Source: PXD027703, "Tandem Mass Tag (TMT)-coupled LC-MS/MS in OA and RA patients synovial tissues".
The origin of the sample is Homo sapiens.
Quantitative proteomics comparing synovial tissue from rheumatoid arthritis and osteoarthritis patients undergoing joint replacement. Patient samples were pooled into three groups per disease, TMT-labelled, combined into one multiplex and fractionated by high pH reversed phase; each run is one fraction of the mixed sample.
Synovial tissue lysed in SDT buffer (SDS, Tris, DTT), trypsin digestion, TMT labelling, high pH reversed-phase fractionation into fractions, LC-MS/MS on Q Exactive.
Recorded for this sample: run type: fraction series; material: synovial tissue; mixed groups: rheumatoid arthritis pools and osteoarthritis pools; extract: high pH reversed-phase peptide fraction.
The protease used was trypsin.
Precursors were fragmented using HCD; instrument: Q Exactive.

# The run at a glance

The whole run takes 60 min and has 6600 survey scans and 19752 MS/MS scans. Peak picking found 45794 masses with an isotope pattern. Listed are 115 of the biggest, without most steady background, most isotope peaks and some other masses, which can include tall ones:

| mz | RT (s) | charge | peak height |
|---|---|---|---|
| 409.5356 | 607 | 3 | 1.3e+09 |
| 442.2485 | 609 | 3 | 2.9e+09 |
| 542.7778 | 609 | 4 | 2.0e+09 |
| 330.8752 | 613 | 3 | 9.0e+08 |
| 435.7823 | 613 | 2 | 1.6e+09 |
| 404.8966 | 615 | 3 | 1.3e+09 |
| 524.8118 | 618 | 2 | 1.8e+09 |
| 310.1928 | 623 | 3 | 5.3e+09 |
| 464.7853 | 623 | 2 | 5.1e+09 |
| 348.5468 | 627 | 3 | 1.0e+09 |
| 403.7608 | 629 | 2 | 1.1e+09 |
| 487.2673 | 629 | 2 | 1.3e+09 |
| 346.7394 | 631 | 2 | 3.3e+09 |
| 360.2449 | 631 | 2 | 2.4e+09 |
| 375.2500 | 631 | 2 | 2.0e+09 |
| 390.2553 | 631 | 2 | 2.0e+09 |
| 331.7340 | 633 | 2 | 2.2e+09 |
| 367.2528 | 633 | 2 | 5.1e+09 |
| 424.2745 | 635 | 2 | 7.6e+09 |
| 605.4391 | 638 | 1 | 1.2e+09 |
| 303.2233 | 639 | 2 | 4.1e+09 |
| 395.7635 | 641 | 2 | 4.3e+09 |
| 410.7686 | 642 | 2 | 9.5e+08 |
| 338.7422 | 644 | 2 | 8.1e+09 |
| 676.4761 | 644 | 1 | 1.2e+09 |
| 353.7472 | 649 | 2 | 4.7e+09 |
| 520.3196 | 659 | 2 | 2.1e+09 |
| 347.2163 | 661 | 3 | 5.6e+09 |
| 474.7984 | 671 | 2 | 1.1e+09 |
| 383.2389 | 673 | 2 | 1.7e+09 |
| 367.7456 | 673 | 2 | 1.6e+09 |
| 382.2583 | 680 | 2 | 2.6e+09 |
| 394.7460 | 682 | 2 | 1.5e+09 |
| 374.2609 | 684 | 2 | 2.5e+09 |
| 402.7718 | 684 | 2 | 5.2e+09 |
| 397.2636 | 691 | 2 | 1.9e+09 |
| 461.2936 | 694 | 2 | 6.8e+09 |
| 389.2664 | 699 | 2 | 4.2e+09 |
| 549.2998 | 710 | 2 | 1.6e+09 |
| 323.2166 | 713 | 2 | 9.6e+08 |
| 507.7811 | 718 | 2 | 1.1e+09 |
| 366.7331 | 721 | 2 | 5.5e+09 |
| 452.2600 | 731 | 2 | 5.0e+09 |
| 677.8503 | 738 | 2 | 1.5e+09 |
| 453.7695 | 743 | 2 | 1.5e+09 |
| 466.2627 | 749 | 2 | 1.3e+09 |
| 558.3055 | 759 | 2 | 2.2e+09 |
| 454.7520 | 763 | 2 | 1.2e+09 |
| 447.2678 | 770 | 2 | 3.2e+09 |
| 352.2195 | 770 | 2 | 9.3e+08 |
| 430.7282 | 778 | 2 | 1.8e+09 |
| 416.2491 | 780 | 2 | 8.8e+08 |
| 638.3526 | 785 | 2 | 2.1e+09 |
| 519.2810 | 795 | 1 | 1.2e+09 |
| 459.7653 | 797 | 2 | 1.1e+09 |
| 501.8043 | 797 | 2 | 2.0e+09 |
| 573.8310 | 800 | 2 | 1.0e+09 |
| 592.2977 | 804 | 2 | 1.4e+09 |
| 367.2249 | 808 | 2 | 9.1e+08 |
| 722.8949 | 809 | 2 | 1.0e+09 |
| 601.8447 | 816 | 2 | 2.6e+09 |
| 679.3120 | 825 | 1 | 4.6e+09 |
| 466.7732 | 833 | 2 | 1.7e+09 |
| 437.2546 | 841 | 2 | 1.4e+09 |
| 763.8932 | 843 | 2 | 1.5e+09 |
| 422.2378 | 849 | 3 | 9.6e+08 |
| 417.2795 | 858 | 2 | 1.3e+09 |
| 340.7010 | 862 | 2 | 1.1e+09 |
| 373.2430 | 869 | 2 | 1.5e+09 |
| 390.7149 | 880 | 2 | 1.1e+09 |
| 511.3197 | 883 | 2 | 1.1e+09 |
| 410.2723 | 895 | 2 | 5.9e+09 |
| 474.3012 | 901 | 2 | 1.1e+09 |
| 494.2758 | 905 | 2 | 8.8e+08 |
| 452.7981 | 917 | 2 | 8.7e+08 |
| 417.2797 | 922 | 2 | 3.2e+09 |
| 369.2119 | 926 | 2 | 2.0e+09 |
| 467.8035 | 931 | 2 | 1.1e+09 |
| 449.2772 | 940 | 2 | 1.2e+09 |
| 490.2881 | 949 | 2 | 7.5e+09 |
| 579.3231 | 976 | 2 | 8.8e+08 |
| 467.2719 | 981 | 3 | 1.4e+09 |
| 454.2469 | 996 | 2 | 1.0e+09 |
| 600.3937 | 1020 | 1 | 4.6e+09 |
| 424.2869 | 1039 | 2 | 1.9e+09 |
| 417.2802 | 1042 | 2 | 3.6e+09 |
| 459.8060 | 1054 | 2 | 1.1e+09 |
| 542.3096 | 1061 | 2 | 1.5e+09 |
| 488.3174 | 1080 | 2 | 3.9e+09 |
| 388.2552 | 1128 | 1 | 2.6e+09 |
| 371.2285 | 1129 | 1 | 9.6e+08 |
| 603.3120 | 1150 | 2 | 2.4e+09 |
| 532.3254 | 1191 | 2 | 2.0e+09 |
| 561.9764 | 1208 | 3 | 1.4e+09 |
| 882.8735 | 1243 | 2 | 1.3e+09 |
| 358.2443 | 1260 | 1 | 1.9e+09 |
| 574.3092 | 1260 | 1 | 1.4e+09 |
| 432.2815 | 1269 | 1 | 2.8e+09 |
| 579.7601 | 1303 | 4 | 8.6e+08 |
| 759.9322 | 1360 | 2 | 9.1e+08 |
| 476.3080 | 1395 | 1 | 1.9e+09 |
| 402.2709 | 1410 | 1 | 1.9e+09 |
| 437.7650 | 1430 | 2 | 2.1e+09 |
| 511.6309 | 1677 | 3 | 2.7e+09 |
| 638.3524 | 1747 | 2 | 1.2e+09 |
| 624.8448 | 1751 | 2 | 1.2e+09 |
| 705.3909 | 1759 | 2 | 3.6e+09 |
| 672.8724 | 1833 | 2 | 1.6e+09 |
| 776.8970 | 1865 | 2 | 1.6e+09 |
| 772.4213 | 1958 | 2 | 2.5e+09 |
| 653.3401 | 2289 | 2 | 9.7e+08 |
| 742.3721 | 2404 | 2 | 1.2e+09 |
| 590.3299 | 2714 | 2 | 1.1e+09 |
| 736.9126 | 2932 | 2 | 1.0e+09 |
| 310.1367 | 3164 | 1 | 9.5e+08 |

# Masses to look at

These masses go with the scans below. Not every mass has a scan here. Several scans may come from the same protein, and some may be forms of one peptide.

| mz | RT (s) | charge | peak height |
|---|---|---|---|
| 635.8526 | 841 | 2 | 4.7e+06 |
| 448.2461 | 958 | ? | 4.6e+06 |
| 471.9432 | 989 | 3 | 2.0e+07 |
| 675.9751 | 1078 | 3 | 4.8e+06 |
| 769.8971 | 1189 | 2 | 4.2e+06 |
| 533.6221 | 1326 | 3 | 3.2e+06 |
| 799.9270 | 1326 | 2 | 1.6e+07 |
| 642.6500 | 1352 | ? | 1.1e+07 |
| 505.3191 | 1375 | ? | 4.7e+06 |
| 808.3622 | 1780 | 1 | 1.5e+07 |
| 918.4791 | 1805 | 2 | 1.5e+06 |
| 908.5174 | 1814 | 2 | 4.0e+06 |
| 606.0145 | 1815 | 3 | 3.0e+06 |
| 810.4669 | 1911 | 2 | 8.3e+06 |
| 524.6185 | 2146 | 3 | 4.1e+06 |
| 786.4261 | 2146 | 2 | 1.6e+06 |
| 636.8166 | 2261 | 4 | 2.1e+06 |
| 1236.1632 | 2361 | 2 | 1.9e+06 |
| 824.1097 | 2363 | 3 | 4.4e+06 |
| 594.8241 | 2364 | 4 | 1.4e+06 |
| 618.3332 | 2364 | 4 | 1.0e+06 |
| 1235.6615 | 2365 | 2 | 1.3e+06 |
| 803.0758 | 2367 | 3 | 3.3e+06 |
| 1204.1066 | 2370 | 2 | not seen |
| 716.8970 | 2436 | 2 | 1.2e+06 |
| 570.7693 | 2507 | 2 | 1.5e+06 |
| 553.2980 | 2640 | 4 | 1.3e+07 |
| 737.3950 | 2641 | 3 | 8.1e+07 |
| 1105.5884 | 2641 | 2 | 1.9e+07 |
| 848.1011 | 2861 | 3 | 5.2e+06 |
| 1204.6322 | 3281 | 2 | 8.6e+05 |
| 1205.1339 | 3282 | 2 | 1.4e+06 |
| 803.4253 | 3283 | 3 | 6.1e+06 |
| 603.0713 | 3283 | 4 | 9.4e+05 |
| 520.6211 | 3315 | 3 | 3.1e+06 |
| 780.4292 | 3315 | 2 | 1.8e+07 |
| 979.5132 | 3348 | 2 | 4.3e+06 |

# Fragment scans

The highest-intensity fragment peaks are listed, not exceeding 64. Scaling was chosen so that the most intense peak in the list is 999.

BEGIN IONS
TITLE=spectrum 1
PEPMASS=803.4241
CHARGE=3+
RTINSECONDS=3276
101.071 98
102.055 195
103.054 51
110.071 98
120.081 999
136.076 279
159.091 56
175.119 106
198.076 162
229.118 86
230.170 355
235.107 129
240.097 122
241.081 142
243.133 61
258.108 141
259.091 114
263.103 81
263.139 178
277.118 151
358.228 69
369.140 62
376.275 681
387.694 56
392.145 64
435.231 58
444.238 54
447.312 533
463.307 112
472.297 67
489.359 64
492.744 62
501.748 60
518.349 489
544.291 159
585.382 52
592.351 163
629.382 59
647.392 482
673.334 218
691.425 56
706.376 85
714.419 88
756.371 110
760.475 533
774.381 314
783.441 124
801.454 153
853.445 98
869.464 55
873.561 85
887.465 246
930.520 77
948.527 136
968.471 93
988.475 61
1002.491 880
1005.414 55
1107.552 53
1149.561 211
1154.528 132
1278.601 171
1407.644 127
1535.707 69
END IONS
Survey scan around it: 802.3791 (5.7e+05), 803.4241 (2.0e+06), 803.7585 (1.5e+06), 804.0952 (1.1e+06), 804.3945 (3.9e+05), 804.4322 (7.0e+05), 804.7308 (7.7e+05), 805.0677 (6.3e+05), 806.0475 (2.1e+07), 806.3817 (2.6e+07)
Ranked matches:
* (tmt)-QADETLDFEEQILEAAK(tmt) | very strong
From: Talin-2 (TLN2, Q9Y4G6)
Marked peaks: [(120.081, "F immonium"), (1002.491, "b7"), (376.275, "y1"), (447.312, "y2"), (760.475, "y5"), (518.349, "y3"), (647.392, "y4"), (230.170, "tag ion"), (774.381, "b5"), (887.465, "b6"), (673.334, "b4"), (1149.561, "b8"), (102.055, "E immonium"), (1278.601, "b9"), (544.291, "b3"), (277.118, "int(FE)"), (241.081, "int(EE-H2O)"), (258.108, "int(EQ)"), (235.107, "int(DF-CO)"), (1407.644, "b10"), (240.097, "int(EQ-H2O)"), (259.091, "int(EE)"), (756.371, "b5-H2O"), (101.071, "Q immonium"), (229.118, "int(LD)"), (873.561, "y6"), (263.103, "int(DF)"), (1535.707, "b11"), (358.228, "b1"), (392.145, "int(DFE)"), (243.133, "int(LE)"), (629.382, "y4-H2O")]

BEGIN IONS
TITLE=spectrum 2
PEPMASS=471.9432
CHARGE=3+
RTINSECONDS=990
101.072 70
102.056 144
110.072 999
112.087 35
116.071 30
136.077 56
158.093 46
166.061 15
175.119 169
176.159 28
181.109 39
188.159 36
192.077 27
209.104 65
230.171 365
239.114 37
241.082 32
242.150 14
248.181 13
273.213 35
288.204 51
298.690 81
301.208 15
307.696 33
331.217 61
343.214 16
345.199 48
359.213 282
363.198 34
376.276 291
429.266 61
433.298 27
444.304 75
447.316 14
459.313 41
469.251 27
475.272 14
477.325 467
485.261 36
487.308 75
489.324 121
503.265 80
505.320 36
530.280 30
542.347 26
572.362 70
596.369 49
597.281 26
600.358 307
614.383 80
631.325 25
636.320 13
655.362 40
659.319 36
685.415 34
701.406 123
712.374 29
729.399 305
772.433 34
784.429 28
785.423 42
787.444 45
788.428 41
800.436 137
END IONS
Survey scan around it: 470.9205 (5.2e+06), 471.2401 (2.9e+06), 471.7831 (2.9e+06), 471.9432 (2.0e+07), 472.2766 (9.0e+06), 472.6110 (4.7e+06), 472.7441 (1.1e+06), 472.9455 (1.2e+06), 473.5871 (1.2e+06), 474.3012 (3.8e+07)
Ranked matches:
* (tmt)-ELQEAHTK(tmt) | very strong
From: Optineurin (OPTN, Q96CV9)
Marked peaks: [(110.072, "H immonium"), (477.325, "y2"), (230.171, "tag ion"), (600.358, "b3"), (729.399, "b4"), (376.276, "y1"), (359.213, "b1"), (102.056, "E immonium"), (800.436, "b5"), (701.406, "a4"), (298.690, "y3-H2O++"), (614.383, "y3"), (444.304, "a2"), (101.072, "Q immonium"), (572.362, "a3"), (209.104, "int(AH)"), (331.217, "a1"), (596.369, "y3-H2O"), (459.313, "y2-H2O"), (181.109, "int(AH-CO)"), (239.114, "int(HT)"), (685.415, "y4"), (307.696, "y3++"), (712.374, "b4-NH3"), (469.251, "b6++"), (343.214, "y4++"), (242.150, "int(LQ)")]

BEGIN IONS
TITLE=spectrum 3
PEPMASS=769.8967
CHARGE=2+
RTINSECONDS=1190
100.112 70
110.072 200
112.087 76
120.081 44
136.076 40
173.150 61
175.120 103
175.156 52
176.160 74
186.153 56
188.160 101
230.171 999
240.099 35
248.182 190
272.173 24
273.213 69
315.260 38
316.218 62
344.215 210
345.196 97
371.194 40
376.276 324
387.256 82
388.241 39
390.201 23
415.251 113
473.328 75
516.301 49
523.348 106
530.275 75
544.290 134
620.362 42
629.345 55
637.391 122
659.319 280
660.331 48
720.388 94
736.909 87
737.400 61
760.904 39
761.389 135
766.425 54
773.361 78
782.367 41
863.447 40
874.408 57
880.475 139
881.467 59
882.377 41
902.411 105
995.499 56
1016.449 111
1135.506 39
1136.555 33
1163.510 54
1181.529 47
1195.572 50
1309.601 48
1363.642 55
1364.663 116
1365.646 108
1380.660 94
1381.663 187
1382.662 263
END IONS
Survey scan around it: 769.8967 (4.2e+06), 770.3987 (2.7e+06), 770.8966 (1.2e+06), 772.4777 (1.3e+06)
Ranked matches:
* (tmt)-NAEDNENFK(tmt) | very strong
From: CXXC motif containing zinc binding protein (CZIB, Q9NWV4)
Marked peaks: [(230.171, "tag ion"), (376.276, "y1"), (659.319, "b4"), (344.215, "b1"), (880.475, "y5"), (761.389, "p-NH3++"), (544.290, "b3"), (637.391, "y3"), (415.251, "b2"), (1016.449, "b7"), (523.348, "y2"), (902.411, "b6"), (387.256, "a2"), (773.361, "b5"), (316.218, "a1"), (874.408, "a6"), (995.499, "y6"), (1163.510, "b8"), (766.425, "y4"), (1195.572, "y8"), (516.301, "a3"), (120.081, "F immonium"), (620.362, "y3-NH3"), (863.447, "y5-NH3"), (760.904, "p-H2O++")]

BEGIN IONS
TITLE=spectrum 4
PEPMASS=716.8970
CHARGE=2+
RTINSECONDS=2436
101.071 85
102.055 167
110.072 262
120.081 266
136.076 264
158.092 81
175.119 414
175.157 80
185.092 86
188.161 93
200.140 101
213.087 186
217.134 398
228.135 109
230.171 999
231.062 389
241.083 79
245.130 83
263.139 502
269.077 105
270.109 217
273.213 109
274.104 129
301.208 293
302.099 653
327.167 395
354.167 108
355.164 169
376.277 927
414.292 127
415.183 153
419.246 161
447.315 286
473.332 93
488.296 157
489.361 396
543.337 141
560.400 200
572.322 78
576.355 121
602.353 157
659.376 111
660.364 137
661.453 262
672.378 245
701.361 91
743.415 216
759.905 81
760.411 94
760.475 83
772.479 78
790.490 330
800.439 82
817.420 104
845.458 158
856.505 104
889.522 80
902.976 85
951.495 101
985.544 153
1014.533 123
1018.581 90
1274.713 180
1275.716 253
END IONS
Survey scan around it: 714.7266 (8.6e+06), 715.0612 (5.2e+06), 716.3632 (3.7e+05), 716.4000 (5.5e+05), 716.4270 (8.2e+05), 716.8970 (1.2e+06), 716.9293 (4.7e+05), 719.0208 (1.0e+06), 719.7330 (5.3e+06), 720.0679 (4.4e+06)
Ranked matches: unassigned
Some peaks fit a peptide that may have been co-isolated: (tmt)-ALEEALEAK(tmt) (2+), giving y1 376.277, b2 414.292, y2 447.315, b3 543.337, y3 576.355, b4 672.378, b5 743.415, y5 760.475, y6 889.522, b7 985.544

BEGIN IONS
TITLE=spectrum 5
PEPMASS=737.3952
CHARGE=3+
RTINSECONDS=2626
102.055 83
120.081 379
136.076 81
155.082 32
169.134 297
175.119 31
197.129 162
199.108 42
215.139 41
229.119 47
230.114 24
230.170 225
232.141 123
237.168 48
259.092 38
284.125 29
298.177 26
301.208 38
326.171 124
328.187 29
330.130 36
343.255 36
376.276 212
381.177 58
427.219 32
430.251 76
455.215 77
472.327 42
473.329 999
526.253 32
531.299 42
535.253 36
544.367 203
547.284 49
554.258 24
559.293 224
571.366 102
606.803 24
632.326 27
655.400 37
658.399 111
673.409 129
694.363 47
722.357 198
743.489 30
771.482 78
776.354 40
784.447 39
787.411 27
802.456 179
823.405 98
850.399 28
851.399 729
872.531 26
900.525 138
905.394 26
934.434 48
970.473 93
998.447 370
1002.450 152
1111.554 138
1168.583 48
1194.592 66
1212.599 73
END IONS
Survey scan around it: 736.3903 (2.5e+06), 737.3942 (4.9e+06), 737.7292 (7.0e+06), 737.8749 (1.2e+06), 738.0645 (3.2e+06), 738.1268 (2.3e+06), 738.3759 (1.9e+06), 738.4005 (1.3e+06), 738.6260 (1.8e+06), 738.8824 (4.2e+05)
Ranked matches:
* (tmt)-AEEYEFLTPVEEAPK(tmt) | very strong
From: Rho GDP-dissociation inhibitor 1 (ARHGDIA, P52565)
Marked peaks: [(473.329, "y2"), (851.399, "b5"), (120.081, "F immonium"), (169.134, "int(PV-CO)"), (230.170, "tag ion"), (559.293, "b3"), (376.276, "y1"), (544.367, "y3"), (722.357, "b4"), (802.456, "y5"), (197.129, "int(PV)"), (1111.554, "b7"), (673.409, "y4"), (326.171, "int(PVE)"), (823.405, "a5"), (102.055, "E immonium"), (136.076, "Y immonium"), (455.215, "int(PVEE)"), (430.251, "b2"), (1212.599, "b8"), (1194.592, "b8-H2O"), (237.168, "y2++"), (694.363, "a4"), (229.119, "int(VE)"), (199.108, "int(TP)"), (531.299, "a3"), (215.139, "int(LT)"), (784.447, "y5-H2O"), (259.092, "int(EE)"), (301.208, "b1"), (655.400, "y4-H2O"), (330.130, "int(EEA)"), (526.253, "int(PVEEA)"), (427.219, "int(TPVE)"), (298.177, "int(TPV)")]

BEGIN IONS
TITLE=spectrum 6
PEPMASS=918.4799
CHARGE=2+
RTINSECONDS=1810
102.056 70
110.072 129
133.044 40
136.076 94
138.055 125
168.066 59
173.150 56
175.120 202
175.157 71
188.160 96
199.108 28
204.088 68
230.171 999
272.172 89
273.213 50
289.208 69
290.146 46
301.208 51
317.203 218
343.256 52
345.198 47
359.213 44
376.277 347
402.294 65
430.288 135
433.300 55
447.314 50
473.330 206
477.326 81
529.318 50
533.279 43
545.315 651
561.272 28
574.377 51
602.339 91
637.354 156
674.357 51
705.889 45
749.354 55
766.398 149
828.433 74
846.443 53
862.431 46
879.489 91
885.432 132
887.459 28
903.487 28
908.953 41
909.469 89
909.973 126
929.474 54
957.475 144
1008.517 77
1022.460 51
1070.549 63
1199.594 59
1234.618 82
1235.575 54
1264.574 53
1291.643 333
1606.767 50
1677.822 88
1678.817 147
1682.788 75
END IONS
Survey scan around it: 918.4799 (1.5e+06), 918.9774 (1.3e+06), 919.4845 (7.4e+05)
Ranked matches:
* (tmt)-SLDGPEEIEC(cam)TK(tmt) | very strong
From: Beta-2-glycoprotein 1 (APOH, P02749)
Marked peaks: [(230.171, "tag ion"), (545.315, "b3"), (376.277, "y1"), (1291.643, "y9"), (317.203, "b1"), (637.354, "y3"), (766.398, "y4"), (957.475, "b7"), (430.288, "b2"), (909.973, "p-NH3++"), (879.489, "y5"), (602.339, "b4"), (909.469, "p-H2O++"), (1234.618, "y8"), (477.326, "y2"), (1008.517, "y6"), (828.433, "b6"), (102.056, "E immonium"), (289.208, "a1"), (402.294, "a2"), (1070.549, "b8"), (1199.594, "b9"), (929.474, "a7"), (133.044, "C(cam) immonium")]

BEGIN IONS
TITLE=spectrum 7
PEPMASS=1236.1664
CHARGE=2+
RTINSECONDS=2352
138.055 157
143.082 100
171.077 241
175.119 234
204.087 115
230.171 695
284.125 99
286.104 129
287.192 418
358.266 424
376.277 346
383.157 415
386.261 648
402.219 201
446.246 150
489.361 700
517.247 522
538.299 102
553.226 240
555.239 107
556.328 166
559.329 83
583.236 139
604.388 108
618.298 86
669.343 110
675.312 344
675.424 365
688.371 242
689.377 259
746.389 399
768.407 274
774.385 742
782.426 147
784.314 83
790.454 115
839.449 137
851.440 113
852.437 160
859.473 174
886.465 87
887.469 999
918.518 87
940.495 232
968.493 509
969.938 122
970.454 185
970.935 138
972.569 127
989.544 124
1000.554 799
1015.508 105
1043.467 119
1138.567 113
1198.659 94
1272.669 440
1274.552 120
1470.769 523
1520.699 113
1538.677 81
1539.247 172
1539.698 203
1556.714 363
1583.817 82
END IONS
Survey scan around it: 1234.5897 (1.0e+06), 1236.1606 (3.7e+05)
Ranked matches:
* (tmt)-GDDTGVLLPTPGEAQDADLK(tmt) with an M+1 precursor | very strong
From: IgG receptor FcRn large subunit p51 (FCGRT, P55899)
Marked peaks: [(887.469, "b7"), (1000.554, "b8"), (774.385, "b6"), (489.361, "y2"), (230.171, "tag ion"), (1470.769, "y12"), (517.247, "b3"), (1272.669, "y10"), (358.266, "y1-H2O"), (287.192, "b1"), (746.389, "a6"), (675.424, "y4"), (376.277, "y1"), (675.312, "b5"), (402.219, "b2"), (859.473, "a7"), (989.544, "y7"), (790.454, "y5"), (604.388, "y3"), (284.125, "int(PGE)"), (1198.659, "b10"), (918.518, "y6"), (618.298, "b4")]

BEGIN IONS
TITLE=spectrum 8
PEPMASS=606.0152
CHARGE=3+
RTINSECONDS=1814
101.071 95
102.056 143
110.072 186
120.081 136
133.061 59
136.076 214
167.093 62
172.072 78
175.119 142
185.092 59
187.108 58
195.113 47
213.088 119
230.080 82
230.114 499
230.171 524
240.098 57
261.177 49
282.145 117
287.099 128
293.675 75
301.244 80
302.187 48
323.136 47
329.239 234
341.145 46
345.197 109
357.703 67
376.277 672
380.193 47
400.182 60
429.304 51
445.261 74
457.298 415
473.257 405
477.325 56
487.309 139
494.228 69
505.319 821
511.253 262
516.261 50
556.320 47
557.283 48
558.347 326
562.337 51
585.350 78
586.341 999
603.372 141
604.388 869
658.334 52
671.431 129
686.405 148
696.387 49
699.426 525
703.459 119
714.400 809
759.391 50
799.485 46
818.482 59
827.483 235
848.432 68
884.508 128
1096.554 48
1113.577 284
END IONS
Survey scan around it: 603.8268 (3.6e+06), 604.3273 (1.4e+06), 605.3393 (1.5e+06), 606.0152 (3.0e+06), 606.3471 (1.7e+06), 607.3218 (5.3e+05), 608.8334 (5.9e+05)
Ranked matches:
* (tmt)-VQEQLGNDVVEK(tmt) | very strong
From: Phosphomannomutase 2 (PMM2, O15305)
Marked peaks: [(586.341, "b3"), (604.388, "y3"), (505.319, "y2"), (714.400, "b4"), (376.277, "y1"), (230.171, "tag ion"), (457.298, "b2"), (558.347, "a3"), (1113.577, "b8"), (827.483, "b5"), (329.239, "b1"), (686.405, "a4"), (102.056, "E immonium"), (487.309, "y2-H2O"), (287.099, "int(GND)"), (884.508, "b6"), (703.459, "y4"), (101.071, "Q immonium"), (230.080, "int(ND)"), (301.244, "a1"), (172.072, "int(GN)"), (400.182, "int(LGND)"), (818.482, "y5"), (429.304, "a2"), (696.387, "b4-H2O"), (1096.554, "b8-NH3"), (799.485, "a5")]

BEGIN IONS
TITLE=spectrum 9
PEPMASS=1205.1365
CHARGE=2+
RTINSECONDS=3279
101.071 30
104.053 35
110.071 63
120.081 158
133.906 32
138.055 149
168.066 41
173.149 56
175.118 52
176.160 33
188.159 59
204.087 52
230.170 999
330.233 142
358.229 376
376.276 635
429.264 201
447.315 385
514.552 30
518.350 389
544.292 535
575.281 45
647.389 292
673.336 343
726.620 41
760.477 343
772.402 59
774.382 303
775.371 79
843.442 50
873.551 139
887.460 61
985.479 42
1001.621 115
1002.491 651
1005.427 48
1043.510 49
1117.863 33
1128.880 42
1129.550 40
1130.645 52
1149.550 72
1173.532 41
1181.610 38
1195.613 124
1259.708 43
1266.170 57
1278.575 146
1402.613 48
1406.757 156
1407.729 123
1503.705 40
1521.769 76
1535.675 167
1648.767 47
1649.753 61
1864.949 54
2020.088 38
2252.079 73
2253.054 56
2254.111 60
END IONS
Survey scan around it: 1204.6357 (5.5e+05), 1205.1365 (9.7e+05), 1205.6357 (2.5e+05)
Ranked matches:
* (tmt)-QADETLDFEEQILEAAK(tmt) with an M+1 precursor | very strong
From: Talin-2 (TLN2, Q9Y4G6)
Marked peaks: [(230.170, "tag ion"), (1002.491, "b7"), (376.276, "y1"), (544.292, "b3"), (518.350, "y3"), (447.315, "y2"), (358.229, "b1"), (673.336, "b4"), (760.477, "y5"), (774.382, "b5"), (647.389, "y4"), (429.264, "b2"), (120.081, "F immonium"), (1406.757, "y10"), (330.233, "a1"), (873.551, "y6"), (1195.613, "p-H2O++"), (1001.621, "y7"), (1149.550, "b8"), (887.460, "b6"), (1864.949, "y14"), (1130.645, "y8"), (1648.767, "b12"), (1259.708, "y9"), (985.479, "b7-NH3"), (101.071, "Q immonium")]

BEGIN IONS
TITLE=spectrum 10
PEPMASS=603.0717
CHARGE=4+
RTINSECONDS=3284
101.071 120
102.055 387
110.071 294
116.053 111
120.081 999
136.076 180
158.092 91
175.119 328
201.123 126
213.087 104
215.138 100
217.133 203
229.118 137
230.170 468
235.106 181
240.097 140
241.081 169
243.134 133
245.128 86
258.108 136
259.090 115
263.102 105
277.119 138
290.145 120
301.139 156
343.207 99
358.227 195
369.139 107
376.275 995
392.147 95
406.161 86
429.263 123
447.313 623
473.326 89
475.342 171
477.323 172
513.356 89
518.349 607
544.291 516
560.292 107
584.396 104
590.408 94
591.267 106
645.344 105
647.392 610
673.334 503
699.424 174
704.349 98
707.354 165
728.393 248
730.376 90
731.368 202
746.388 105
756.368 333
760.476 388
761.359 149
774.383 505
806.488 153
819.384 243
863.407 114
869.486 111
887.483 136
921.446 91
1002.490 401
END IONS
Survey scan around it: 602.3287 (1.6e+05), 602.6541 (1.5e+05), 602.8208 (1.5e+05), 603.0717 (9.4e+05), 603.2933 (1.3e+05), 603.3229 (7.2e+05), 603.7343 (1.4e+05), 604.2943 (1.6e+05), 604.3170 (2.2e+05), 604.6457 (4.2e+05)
Ranked matches:
* (tmt)-QADETLDFEEQILEAAK(tmt) with an M+1 precursor | very strong
From: Talin-2 (TLN2, Q9Y4G6)
Marked peaks: [(120.081, "F immonium"), (376.275, "y1"), (447.313, "y2"), (647.392, "y4"), (518.349, "y3"), (544.291, "b3"), (774.383, "b5"), (673.334, "b4"), (230.170, "tag ion"), (1002.490, "b7"), (760.476, "y5"), (102.055, "E immonium"), (756.368, "b5-H2O"), (358.227, "b1"), (235.106, "int(DF-CO)"), (241.081, "int(EE-H2O)"), (240.097, "int(EQ-H2O)"), (277.119, "int(FE)"), (229.118, "int(LD)"), (258.108, "int(EQ)"), (243.134, "int(LE)"), (201.123, "int(LD-CO)"), (429.263, "b2"), (101.071, "Q immonium"), (259.090, "int(EE)"), (645.344, "a4"), (746.388, "a5"), (263.102, "int(DF)"), (215.138, "int(TL)"), (392.147, "int(DFE)"), (406.161, "int(FEE)")]

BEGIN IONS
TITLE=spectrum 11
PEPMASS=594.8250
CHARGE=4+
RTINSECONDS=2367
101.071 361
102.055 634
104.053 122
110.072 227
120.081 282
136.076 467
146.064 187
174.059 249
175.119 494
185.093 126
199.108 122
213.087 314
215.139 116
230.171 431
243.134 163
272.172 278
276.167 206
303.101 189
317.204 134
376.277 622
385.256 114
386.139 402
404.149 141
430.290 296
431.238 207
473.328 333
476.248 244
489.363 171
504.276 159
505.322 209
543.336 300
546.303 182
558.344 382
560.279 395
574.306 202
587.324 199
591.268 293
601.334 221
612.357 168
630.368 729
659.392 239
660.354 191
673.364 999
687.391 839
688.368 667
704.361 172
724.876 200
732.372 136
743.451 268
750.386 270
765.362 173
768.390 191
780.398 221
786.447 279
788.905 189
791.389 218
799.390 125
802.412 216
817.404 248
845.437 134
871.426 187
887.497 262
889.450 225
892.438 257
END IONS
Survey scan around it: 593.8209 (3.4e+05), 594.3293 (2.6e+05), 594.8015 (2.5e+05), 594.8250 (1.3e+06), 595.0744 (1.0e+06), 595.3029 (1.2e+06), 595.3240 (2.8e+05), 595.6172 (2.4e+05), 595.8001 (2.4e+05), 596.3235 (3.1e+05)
Ranked matches:
* (tmt)-SIQEIQELDK(tmt)DDESLR | very strong
From: Rho GDP-dissociation inhibitor 1 (ARHGDIA, P52565)
Marked peaks: [(687.391, "b4"), (102.055, "E immonium"), (175.119, "y1"), (230.171, "tag ion"), (558.344, "b3"), (101.071, "Q immonium"), (430.290, "b2"), (659.392, "a4"), (780.398, "y11-NH3++"), (724.876, "y10++"), (660.354, "y9++"), (788.905, "y11++"), (546.303, "y7++"), (504.276, "y4"), (317.204, "b1"), (845.437, "y12++")]

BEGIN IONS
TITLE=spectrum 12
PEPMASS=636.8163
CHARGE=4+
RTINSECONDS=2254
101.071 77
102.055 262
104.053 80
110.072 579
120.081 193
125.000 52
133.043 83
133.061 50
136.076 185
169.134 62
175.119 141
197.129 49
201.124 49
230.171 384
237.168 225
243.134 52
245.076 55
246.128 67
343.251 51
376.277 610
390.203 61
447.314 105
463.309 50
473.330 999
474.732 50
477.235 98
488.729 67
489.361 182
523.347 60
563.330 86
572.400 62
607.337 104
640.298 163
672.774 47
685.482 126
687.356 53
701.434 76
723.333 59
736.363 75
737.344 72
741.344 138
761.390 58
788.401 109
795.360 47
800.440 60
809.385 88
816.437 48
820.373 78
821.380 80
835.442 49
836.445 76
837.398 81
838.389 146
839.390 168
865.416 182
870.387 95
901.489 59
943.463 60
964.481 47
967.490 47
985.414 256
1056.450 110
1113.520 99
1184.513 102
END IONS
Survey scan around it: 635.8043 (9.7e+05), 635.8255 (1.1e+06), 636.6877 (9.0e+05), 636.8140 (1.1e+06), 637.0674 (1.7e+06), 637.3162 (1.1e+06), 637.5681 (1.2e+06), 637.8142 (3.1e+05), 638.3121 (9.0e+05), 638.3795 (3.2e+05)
Ranked matches:
* (tmt)-C(cam)SYTEDAQC(cam)IDGTIEVPK(tmt) | very strong
From: Beta-2-glycoprotein 1 (APOH, P02749)
Marked peaks: [(473.330, "y2"), (376.277, "y1"), (230.171, "tag ion"), (102.055, "E immonium"), (985.414, "b6"), (237.168, "y2++"), (136.076, "Y immonium"), (640.298, "b3"), (741.344, "b4"), (1056.450, "b7"), (1184.513, "b8"), (477.235, "b2"), (870.387, "b5"), (133.043, "C(cam) immonium"), (101.071, "Q immonium"), (701.434, "y4"), (572.400, "y3"), (390.203, "b1"), (723.333, "b4-H2O")]

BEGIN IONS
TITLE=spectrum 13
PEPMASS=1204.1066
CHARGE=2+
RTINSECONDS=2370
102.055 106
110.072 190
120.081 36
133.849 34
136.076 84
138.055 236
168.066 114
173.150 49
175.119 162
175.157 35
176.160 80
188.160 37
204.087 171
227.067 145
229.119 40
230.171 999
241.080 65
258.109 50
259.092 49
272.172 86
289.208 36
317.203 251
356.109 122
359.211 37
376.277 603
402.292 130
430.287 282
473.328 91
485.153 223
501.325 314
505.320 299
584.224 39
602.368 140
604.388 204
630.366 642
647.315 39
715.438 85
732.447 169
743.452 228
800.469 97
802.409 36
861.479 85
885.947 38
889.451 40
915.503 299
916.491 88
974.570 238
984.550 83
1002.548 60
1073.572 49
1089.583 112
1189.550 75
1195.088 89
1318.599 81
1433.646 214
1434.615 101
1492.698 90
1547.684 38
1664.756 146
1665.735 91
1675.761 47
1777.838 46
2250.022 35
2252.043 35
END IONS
Ranked matches:
* (tmt)-SLAELGDC(cam)NEDLEQVEK(tmt) | very strong
From: Spondin-1 (SPON1, Q9HCB6)
Marked peaks: [(230.171, "tag ion"), (630.366, "b4"), (376.277, "y1"), (501.325, "b3"), (505.320, "y2"), (915.503, "b7"), (430.287, "b2"), (317.203, "b1"), (974.570, "y6"), (743.452, "b5"), (1433.646, "b11"), (604.388, "y3"), (732.447, "y4"), (1664.756, "y12"), (602.368, "a4"), (402.292, "a2"), (1089.583, "y7"), (102.055, "E immonium"), (800.469, "b6"), (473.328, "a3"), (1492.698, "y10"), (1195.088, "p-H2O++"), (861.479, "y5"), (1318.599, "b10"), (1189.550, "b9"), (258.109, "int(EQ)"), (1675.761, "b13"), (1777.838, "y13"), (229.119, "int(DL)"), (289.208, "a1")]

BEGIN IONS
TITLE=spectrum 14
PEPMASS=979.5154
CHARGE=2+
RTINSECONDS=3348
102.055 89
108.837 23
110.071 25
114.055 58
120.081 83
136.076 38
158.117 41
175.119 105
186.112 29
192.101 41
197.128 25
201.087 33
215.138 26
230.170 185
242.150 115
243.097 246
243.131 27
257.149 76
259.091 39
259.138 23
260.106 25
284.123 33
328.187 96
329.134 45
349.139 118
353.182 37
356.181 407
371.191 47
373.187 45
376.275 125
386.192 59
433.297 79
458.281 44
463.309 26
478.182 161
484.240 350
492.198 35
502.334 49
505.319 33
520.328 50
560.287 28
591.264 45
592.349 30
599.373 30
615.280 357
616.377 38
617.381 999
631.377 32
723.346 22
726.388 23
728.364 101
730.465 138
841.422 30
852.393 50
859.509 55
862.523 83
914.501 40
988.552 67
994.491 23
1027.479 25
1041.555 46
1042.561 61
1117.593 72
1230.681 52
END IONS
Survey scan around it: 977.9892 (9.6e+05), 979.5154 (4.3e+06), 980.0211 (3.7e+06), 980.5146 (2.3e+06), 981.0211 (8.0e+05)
Ranked matches:
* (ac)-AELQMLLEEEIPSGK(tmt) | strong
From: Abl interactor 1 (ABI1, Q8IZP0)
Marked peaks: [(617.381, "y4"), (356.181, "b3"), (615.280, "b5"), (484.240, "b4"), (243.097, "b2"), (230.170, "tag ion"), (730.465, "y5"), (376.275, "y1"), (242.150, "int(LQ)"), (728.364, "b6"), (328.187, "a3"), (102.055, "E immonium"), (433.297, "y2"), (1117.593, "y8"), (988.552, "y7"), (114.055, "b1"), (859.509, "y6"), (1230.681, "y9"), (520.328, "y3"), (371.191, "int(ELQ)"), (373.187, "int(LQM)"), (259.091, "int(EE)"), (353.182, "int(ELQ-H2O)"), (599.373, "y4-H2O"), (243.131, "int(EL)"), (215.138, "int(EL-CO)"), (260.106, "int(QM)")]

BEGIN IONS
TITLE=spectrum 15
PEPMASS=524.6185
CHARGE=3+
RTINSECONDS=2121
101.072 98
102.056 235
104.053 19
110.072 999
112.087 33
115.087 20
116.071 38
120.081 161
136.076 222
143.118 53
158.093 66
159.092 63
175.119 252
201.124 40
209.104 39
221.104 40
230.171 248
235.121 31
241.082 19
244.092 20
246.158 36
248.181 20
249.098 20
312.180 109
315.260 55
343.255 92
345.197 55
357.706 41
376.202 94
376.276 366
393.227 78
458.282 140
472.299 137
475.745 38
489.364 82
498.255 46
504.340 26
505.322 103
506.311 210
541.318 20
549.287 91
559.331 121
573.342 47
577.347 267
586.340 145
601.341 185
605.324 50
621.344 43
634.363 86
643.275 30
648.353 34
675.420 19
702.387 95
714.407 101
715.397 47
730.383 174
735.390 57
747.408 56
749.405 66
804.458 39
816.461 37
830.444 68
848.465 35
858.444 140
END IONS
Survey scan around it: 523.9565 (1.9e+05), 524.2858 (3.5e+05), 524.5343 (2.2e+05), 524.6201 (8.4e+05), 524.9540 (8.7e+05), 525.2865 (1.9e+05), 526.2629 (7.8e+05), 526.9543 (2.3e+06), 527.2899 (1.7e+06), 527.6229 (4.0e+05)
Ranked matches:
* (tmt)-LEEEQHALFAR | very strong
From: Isoform 4 of Inhibitor of nuclear factor kappa-B kinase-interacting protein (IKBIP, Q70UQ0-4)
Marked peaks: [(110.072, "H immonium"), (577.347, "y5"), (175.119, "y1"), (230.171, "tag ion"), (102.056, "E immonium"), (506.311, "y4"), (601.341, "b3"), (730.383, "b4"), (120.081, "F immonium"), (858.444, "b5"), (472.299, "b2"), (714.407, "y6"), (101.072, "Q immonium"), (702.387, "a4"), (376.202, "y3-NH3"), (343.255, "b1"), (393.227, "y3"), (830.444, "a5"), (158.093, "y1-NH3"), (315.260, "a1"), (573.342, "a3"), (498.255, "b6++"), (357.706, "y6++"), (209.104, "int(HA)"), (246.158, "y2"), (112.087, "R-NH3 immonium")]

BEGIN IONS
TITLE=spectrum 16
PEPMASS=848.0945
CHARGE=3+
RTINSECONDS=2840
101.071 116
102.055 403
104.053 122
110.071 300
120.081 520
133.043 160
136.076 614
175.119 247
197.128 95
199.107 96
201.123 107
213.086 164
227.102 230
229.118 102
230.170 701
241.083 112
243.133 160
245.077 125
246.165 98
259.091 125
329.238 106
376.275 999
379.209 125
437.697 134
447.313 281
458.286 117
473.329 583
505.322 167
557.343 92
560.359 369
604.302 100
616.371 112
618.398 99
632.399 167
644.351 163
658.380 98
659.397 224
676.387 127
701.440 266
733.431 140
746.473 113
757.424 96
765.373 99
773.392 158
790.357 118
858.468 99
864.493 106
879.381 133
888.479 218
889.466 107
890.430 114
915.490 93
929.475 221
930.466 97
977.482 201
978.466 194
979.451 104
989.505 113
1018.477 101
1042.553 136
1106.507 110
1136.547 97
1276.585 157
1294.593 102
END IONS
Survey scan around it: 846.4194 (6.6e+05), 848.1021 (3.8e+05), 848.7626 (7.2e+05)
Ranked matches:
* (tmt)-FGLEGDEESTMLEESVSPK(tmt) | strong
From: Talin-2 (TLN2, Q9Y4G6)
Marked peaks: [(376.275, "y1"), (230.170, "tag ion"), (473.329, "y2"), (120.081, "F immonium"), (102.055, "E immonium"), (560.359, "y3"), (977.482, "b7"), (1276.585, "b10-H2O"), (676.387, "b4"), (104.053, "M immonium"), (746.473, "y5"), (1106.507, "b8"), (1294.593, "b10"), (858.468, "y6-NH3"), (658.380, "b4-H2O")]

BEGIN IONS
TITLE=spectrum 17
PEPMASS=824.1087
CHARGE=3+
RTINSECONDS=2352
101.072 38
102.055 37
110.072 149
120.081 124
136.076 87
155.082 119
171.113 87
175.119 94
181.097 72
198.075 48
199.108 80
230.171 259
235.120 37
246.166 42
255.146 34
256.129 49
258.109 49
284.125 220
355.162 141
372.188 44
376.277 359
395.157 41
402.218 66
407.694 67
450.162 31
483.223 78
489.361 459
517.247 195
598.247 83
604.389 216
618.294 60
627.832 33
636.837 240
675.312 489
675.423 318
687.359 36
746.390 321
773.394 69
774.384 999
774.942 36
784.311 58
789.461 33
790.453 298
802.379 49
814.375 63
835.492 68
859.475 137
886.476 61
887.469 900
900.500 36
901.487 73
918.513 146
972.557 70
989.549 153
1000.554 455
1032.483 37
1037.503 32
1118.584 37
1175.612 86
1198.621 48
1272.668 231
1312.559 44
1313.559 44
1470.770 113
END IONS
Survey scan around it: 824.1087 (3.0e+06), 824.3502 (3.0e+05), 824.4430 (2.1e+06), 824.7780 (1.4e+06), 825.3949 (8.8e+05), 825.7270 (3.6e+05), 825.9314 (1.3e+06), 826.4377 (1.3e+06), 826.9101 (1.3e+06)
Ranked matches:
* (tmt)-GDDTGVLLPTPGEAQDADLK(tmt) | very strong
From: IgG receptor FcRn large subunit p51 (FCGRT, P55899)
Marked peaks: [(774.384, "b6"), (887.469, "b7"), (675.312, "b5"), (489.361, "y2"), (1000.554, "b8"), (376.277, "y1"), (746.390, "a6"), (675.423, "y4"), (790.453, "y5"), (230.171, "tag ion"), (636.837, "y10++"), (1272.668, "y10"), (284.125, "int(PGE)"), (604.389, "y3"), (517.247, "b3"), (989.549, "y7"), (918.513, "y6"), (355.162, "int(PGEA)"), (859.475, "a7"), (155.082, "int(PG)"), (1470.770, "y12"), (171.113, "int(PT-CO)"), (1175.612, "y9"), (598.247, "int(PGEAQD)"), (199.108, "int(PT)"), (483.223, "int(PGEAQ)"), (901.487, "y6-NH3"), (181.097, "int(PT-H2O)"), (972.557, "a8"), (402.218, "b2"), (618.294, "b4"), (258.109, "int(GEA)"), (256.129, "int(TPG)"), (101.072, "Q immonium"), (102.055, "E immonium"), (1118.584, "y8"), (687.359, "y11++"), (900.500, "y6-H2O"), (627.832, "y10-H2O++")]

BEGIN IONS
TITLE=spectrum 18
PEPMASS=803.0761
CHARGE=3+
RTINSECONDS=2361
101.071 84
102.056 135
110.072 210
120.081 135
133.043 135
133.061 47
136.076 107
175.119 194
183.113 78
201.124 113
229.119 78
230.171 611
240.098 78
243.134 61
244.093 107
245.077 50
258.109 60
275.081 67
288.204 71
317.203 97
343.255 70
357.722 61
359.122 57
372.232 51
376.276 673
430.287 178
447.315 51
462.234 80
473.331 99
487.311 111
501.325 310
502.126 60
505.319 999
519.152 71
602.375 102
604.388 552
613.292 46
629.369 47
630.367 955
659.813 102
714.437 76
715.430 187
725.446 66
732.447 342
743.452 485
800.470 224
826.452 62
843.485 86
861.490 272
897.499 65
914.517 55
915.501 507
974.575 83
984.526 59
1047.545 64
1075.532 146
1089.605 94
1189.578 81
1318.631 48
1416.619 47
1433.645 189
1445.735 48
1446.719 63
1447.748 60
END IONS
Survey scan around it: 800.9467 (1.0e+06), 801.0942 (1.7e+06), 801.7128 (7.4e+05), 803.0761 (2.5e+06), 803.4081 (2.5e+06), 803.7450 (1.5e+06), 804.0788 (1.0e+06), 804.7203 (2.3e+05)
The same neutral mass as scan 13, at another charge and at about the same time. The peaks in common include scan 13's b11, y1, y2, y3, y4, y5, y6 and y7.
Ranked matches:
* (tmt)-SLAELGDC(cam)NEDLEQVEK(tmt) | very strong
From: Spondin-1 (SPON1, Q9HCB6)
Marked peaks: [(505.319, "y2"), (630.367, "b4"), (376.276, "y1"), (230.171, "tag ion"), (604.388, "y3"), (915.501, "b7"), (743.452, "b5"), (732.447, "y4"), (501.325, "b3"), (861.490, "y5"), (800.470, "b6"), (1433.645, "b11"), (430.287, "b2"), (1075.532, "b8"), (133.043, "C(cam) immonium"), (102.056, "E immonium"), (201.124, "int(DL-CO)"), (487.311, "y2-H2O"), (244.093, "int(NE)"), (602.375, "a4"), (473.331, "a3"), (317.203, "b1"), (1089.605, "y7"), (843.485, "y5-H2O"), (101.071, "Q immonium"), (974.575, "y6"), (1189.578, "b9"), (240.098, "int(EQ-H2O)"), (229.119, "int(DL)"), (714.437, "y4-H2O"), (519.152, "int(DC(cam)NE)"), (275.081, "int(C(cam)N)"), (725.446, "b5-H2O"), (897.499, "b7-H2O"), (357.722, "y4-H2O++"), (243.134, "int(EL)"), (258.109, "int(EQ)"), (359.122, "int(NED)"), (245.077, "int(ED)"), (1416.619, "b11-NH3")]

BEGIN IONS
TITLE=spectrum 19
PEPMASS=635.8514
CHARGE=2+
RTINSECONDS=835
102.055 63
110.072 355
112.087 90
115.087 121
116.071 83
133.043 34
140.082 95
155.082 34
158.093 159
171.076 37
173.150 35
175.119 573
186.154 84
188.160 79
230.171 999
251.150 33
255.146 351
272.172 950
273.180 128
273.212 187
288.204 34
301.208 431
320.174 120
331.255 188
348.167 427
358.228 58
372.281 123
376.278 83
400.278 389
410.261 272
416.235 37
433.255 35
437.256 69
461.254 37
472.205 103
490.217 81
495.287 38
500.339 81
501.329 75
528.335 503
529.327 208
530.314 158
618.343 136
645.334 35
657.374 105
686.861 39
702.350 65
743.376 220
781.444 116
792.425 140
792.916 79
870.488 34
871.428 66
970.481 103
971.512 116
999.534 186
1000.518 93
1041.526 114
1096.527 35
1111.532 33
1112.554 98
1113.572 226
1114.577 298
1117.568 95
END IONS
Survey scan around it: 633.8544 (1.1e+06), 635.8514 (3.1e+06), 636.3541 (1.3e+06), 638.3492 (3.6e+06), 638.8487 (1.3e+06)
Ranked matches:
* (tmt)-AVQPTSGEPR | very strong
From: Talin-2 (TLN2, Q9Y4G6)
Marked peaks: [(230.171, "tag ion"), (272.172, "y2"), (175.119, "y1"), (528.335, "b3"), (301.208, "b1"), (400.278, "b2"), (255.146, "y2-NH3"), (743.376, "y7"), (273.212, "a1"), (999.534, "b8"), (158.093, "y1-NH3"), (372.281, "a2"), (472.205, "int(PTSGE)"), (112.087, "R-NH3 immonium"), (500.339, "a3"), (871.428, "y8"), (102.055, "E immonium"), (870.488, "b7")]

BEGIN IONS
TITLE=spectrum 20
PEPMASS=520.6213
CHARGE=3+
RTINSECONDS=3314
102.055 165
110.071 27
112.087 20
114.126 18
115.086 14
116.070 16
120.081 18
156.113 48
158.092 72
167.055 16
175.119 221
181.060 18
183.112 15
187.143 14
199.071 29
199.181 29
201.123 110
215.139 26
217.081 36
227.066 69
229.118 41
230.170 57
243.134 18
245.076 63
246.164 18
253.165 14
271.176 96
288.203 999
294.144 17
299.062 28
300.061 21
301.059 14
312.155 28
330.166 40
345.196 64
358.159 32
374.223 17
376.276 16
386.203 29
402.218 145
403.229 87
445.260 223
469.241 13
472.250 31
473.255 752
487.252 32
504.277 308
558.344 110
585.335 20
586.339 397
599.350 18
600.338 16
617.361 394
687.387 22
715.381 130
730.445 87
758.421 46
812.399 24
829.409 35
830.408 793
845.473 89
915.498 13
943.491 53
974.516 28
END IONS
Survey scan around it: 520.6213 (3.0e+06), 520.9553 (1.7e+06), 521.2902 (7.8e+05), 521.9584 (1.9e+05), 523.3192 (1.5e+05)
Ranked matches:
* (tmt)-DGAIEDIITDLR | very strong
From: Isoform 2 of Formin-like protein 1 (FMNL1, O95466-2) (or a close relative)
Marked peaks: [(288.203, "y2"), (830.408, "b6"), (473.255, "b3"), (586.339, "b4"), (617.361, "y5"), (504.277, "y4"), (445.260, "a3"), (175.119, "y1"), (102.055, "E immonium"), (402.218, "b2"), (715.381, "b5"), (201.123, "int(DI-CO)"), (558.344, "a4"), (271.176, "y2-NH3"), (845.473, "y7"), (403.229, "y3"), (730.445, "y6"), (158.092, "y1-NH3"), (227.066, "int(ED-H2O)"), (345.196, "b1"), (245.076, "int(ED)"), (230.170, "tag ion"), (943.491, "b7"), (229.118, "int(DI)"), (330.166, "int(ITD)"), (217.081, "int(TD)"), (487.252, "y4-NH3"), (358.159, "int(IED)"), (199.071, "int(TD-H2O)"), (386.203, "y3-NH3"), (974.516, "y8"), (312.155, "int(ITD-H2O)"), (215.139, "int(IT)"), (812.399, "b6-H2O"), (687.387, "a5"), (112.087, "R-NH3 immonium"), (243.134, "int(IE)"), (599.350, "y5-H2O"), (374.223, "a2"), (600.338, "y5-NH3"), (187.143, "int(IT-CO)"), (915.498, "a7")]

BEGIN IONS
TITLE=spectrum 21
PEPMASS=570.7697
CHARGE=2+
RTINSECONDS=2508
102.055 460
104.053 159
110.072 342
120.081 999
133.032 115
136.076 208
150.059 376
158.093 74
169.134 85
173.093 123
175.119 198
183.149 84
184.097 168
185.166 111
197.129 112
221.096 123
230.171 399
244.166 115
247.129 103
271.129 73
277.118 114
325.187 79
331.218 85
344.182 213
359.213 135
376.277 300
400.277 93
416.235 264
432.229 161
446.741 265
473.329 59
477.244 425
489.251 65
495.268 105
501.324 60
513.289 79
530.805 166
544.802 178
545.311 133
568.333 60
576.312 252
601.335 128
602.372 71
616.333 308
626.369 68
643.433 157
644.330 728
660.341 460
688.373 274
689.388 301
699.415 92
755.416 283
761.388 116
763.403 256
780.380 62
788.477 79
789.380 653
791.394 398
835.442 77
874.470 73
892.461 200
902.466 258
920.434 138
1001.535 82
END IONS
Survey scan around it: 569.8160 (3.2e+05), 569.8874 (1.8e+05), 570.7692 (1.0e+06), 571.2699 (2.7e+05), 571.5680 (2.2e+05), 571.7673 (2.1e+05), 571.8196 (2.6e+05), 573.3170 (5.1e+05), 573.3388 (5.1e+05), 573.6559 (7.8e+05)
Ranked matches:
* (tmt)-EGPMFEAM | very strong
From: U2 snRNP-associated SURP motif-containing protein (U2SURP, O15042)
Marked peaks: [(120.081, "F immonium"), (644.330, "b4"), (102.055, "E immonium"), (230.171, "tag ion"), (791.394, "b5"), (150.059, "y1"), (616.333, "a4"), (416.235, "b2"), (763.403, "a5"), (104.053, "M immonium"), (920.434, "b6"), (359.213, "b1"), (221.096, "y2"), (331.218, "a1"), (513.289, "b3")]

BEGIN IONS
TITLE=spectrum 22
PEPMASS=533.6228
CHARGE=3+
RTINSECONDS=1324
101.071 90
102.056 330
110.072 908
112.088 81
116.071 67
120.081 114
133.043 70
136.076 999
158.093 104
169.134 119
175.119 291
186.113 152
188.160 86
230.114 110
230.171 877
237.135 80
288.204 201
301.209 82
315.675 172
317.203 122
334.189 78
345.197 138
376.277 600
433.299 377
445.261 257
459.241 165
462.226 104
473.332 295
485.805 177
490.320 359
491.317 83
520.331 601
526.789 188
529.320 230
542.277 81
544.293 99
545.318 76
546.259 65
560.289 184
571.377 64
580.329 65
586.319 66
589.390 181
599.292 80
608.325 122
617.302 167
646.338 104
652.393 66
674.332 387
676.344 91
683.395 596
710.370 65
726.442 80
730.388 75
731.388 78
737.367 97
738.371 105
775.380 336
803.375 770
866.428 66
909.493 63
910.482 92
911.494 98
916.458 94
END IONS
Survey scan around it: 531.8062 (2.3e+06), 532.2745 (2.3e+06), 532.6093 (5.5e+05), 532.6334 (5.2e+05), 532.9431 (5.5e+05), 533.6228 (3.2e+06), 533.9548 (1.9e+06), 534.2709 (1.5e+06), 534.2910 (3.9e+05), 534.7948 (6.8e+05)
Ranked matches:
* (tmt)-DNTNEIYSGK(tmt) | very strong
From: Integrin beta-1 (ITGB1, P05556)
Marked peaks: [(136.076, "Y immonium"), (230.171, "tag ion"), (803.375, "b5"), (520.331, "y3"), (376.277, "y1"), (683.395, "y4"), (674.332, "b4"), (433.299, "y2"), (775.380, "a5"), (102.056, "E immonium"), (560.289, "b3"), (459.241, "b2"), (345.197, "b1"), (317.203, "a1"), (646.338, "a4"), (916.458, "b6"), (542.277, "b3-H2O")]

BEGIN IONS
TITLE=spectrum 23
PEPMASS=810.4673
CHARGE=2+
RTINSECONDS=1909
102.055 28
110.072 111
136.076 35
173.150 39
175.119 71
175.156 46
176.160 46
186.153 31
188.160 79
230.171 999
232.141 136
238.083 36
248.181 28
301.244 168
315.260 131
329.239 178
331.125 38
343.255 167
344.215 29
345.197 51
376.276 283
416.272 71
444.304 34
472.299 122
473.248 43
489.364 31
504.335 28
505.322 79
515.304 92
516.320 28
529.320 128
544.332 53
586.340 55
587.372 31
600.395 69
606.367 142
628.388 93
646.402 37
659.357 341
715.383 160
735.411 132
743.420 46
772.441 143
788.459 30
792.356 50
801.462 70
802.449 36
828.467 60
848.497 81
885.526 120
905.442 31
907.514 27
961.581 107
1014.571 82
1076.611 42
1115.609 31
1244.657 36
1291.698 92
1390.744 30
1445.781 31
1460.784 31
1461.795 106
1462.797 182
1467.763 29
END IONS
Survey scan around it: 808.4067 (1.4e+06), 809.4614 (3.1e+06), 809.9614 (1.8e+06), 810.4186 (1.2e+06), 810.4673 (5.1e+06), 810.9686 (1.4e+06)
Ranked matches:
* (tmt)-VSQDLIETEK(tmt) | very strong
From: Isoform 4 of Inhibitor of nuclear factor kappa-B kinase-interacting protein (IKBIP, Q70UQ0-4)
Marked peaks: [(230.171, "tag ion"), (659.357, "b4"), (376.276, "y1"), (329.239, "b1"), (301.244, "a1"), (772.441, "b5"), (606.367, "y3"), (735.411, "y4"), (885.526, "b6"), (961.581, "y6"), (1291.698, "y9"), (1014.571, "b7"), (848.497, "y5"), (505.322, "y2"), (416.272, "b2"), (801.462, "p-H2O++"), (544.332, "b3"), (1076.611, "y7"), (331.125, "int(SQD)"), (1244.657, "b9"), (1115.609, "b8"), (102.055, "E immonium")]

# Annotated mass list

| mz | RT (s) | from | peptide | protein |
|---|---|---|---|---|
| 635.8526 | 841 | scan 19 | (tmt)-AVQPTSGEPR | TLN2 |
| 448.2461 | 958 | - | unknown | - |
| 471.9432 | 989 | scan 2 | (tmt)-ELQEAHTK(tmt) | OPTN |
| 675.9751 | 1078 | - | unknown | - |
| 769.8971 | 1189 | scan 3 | (tmt)-NAEDNENFK(tmt) | CZIB |
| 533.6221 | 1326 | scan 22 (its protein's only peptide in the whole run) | (tmt)-DNTNEIYSGK(tmt) | ITGB1 (rests on one peptide) |
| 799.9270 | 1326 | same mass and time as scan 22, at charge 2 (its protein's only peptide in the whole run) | (tmt)-DNTNEIYSGK(tmt) | ITGB1 (rests on one peptide) |
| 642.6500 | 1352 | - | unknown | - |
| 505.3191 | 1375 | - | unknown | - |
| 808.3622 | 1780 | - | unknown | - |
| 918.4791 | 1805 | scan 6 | (tmt)-SLDGPEEIEC(cam)TK(tmt) | APOH |
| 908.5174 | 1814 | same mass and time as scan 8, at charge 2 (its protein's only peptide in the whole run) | (tmt)-VQEQLGNDVVEK(tmt) | PMM2 (rests on one peptide) |
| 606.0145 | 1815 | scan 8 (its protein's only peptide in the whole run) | (tmt)-VQEQLGNDVVEK(tmt) | PMM2 (rests on one peptide) |
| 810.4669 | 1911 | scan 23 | (tmt)-VSQDLIETEK(tmt) | IKBIP |
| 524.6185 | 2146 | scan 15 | (tmt)-LEEEQHALFAR | IKBIP |
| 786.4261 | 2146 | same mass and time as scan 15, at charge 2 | (tmt)-LEEEQHALFAR | IKBIP |
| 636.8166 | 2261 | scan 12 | (tmt)-C(cam)SYTEDAQC(cam)IDGTIEVPK(tmt) | APOH |
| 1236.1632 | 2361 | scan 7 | (tmt)-GDDTGVLLPTPGEAQDADLK(tmt) with an M+1 precursor | FCGRT |
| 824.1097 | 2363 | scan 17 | (tmt)-GDDTGVLLPTPGEAQDADLK(tmt) | FCGRT |
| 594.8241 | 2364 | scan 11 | (tmt)-SIQEIQELDK(tmt)DDESLR | ARHGDIA |
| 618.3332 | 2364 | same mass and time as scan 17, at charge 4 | (tmt)-GDDTGVLLPTPGEAQDADLK(tmt) | FCGRT |
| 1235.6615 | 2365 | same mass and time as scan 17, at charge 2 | (tmt)-GDDTGVLLPTPGEAQDADLK(tmt) | FCGRT |
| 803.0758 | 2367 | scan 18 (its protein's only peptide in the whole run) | (tmt)-SLAELGDC(cam)NEDLEQVEK(tmt) | SPON1 (rests on one peptide) |
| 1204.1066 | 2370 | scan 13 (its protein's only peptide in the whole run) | (tmt)-SLAELGDC(cam)NEDLEQVEK(tmt) | SPON1 (rests on one peptide) |
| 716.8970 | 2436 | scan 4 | unknown | - |
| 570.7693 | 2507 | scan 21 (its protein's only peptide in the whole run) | (tmt)-EGPMFEAM | U2SURP (rests on one peptide) |
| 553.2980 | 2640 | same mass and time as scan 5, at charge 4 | (tmt)-AEEYEFLTPVEEAPK(tmt) | ARHGDIA |
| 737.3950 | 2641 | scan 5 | (tmt)-AEEYEFLTPVEEAPK(tmt) | ARHGDIA |
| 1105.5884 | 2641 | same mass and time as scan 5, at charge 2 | (tmt)-AEEYEFLTPVEEAPK(tmt) | ARHGDIA |
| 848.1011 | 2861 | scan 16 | (tmt)-FGLEGDEESTMLEESVSPK(tmt) | TLN2 |
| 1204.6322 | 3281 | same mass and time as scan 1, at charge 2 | (tmt)-QADETLDFEEQILEAAK(tmt) | TLN2 |
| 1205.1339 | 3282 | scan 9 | (tmt)-QADETLDFEEQILEAAK(tmt) with an M+1 precursor | TLN2 |
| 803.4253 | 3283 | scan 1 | (tmt)-QADETLDFEEQILEAAK(tmt) | TLN2 |
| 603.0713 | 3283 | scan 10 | (tmt)-QADETLDFEEQILEAAK(tmt) with an M+1 precursor | TLN2 |
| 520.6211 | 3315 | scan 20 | (tmt)-DGAIEDIITDLR | FMNL1 (or a close relative) |
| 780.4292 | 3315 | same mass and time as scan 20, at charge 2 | (tmt)-DGAIEDIITDLR | FMNL1 (or a close relative) |
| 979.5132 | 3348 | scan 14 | (ac)-AELQMLLEEEIPSGK(tmt) | ABI1 |

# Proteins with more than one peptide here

- Scans 1, 9, 10, 16 and 19: 3 peptides of Talin-2 (TLN2, Q9Y4G6). These scans cover residues 412-430, 628-637 and 2335-2351 of its 2542 residues.
- Scans 5 and 11: 2 peptides of Rho GDP-dissociation inhibitor 1 (ARHGDIA, P52565). These scans cover residues 34-49 and 153-167 of its 204 residues.
- Scans 6 and 12: 2 peptides of Beta-2-glycoprotein 1 (APOH, P02749). These scans cover residues 239-250 and 307-324 of its 345 residues.
- Scans 15 and 23: 2 peptides of Isoform 4 of Inhibitor of nuclear factor kappa-B kinase-interacting protein (IKBIP, Q70UQ0-4). These scans cover residues 241-251 and 286-295 of its 377 residues.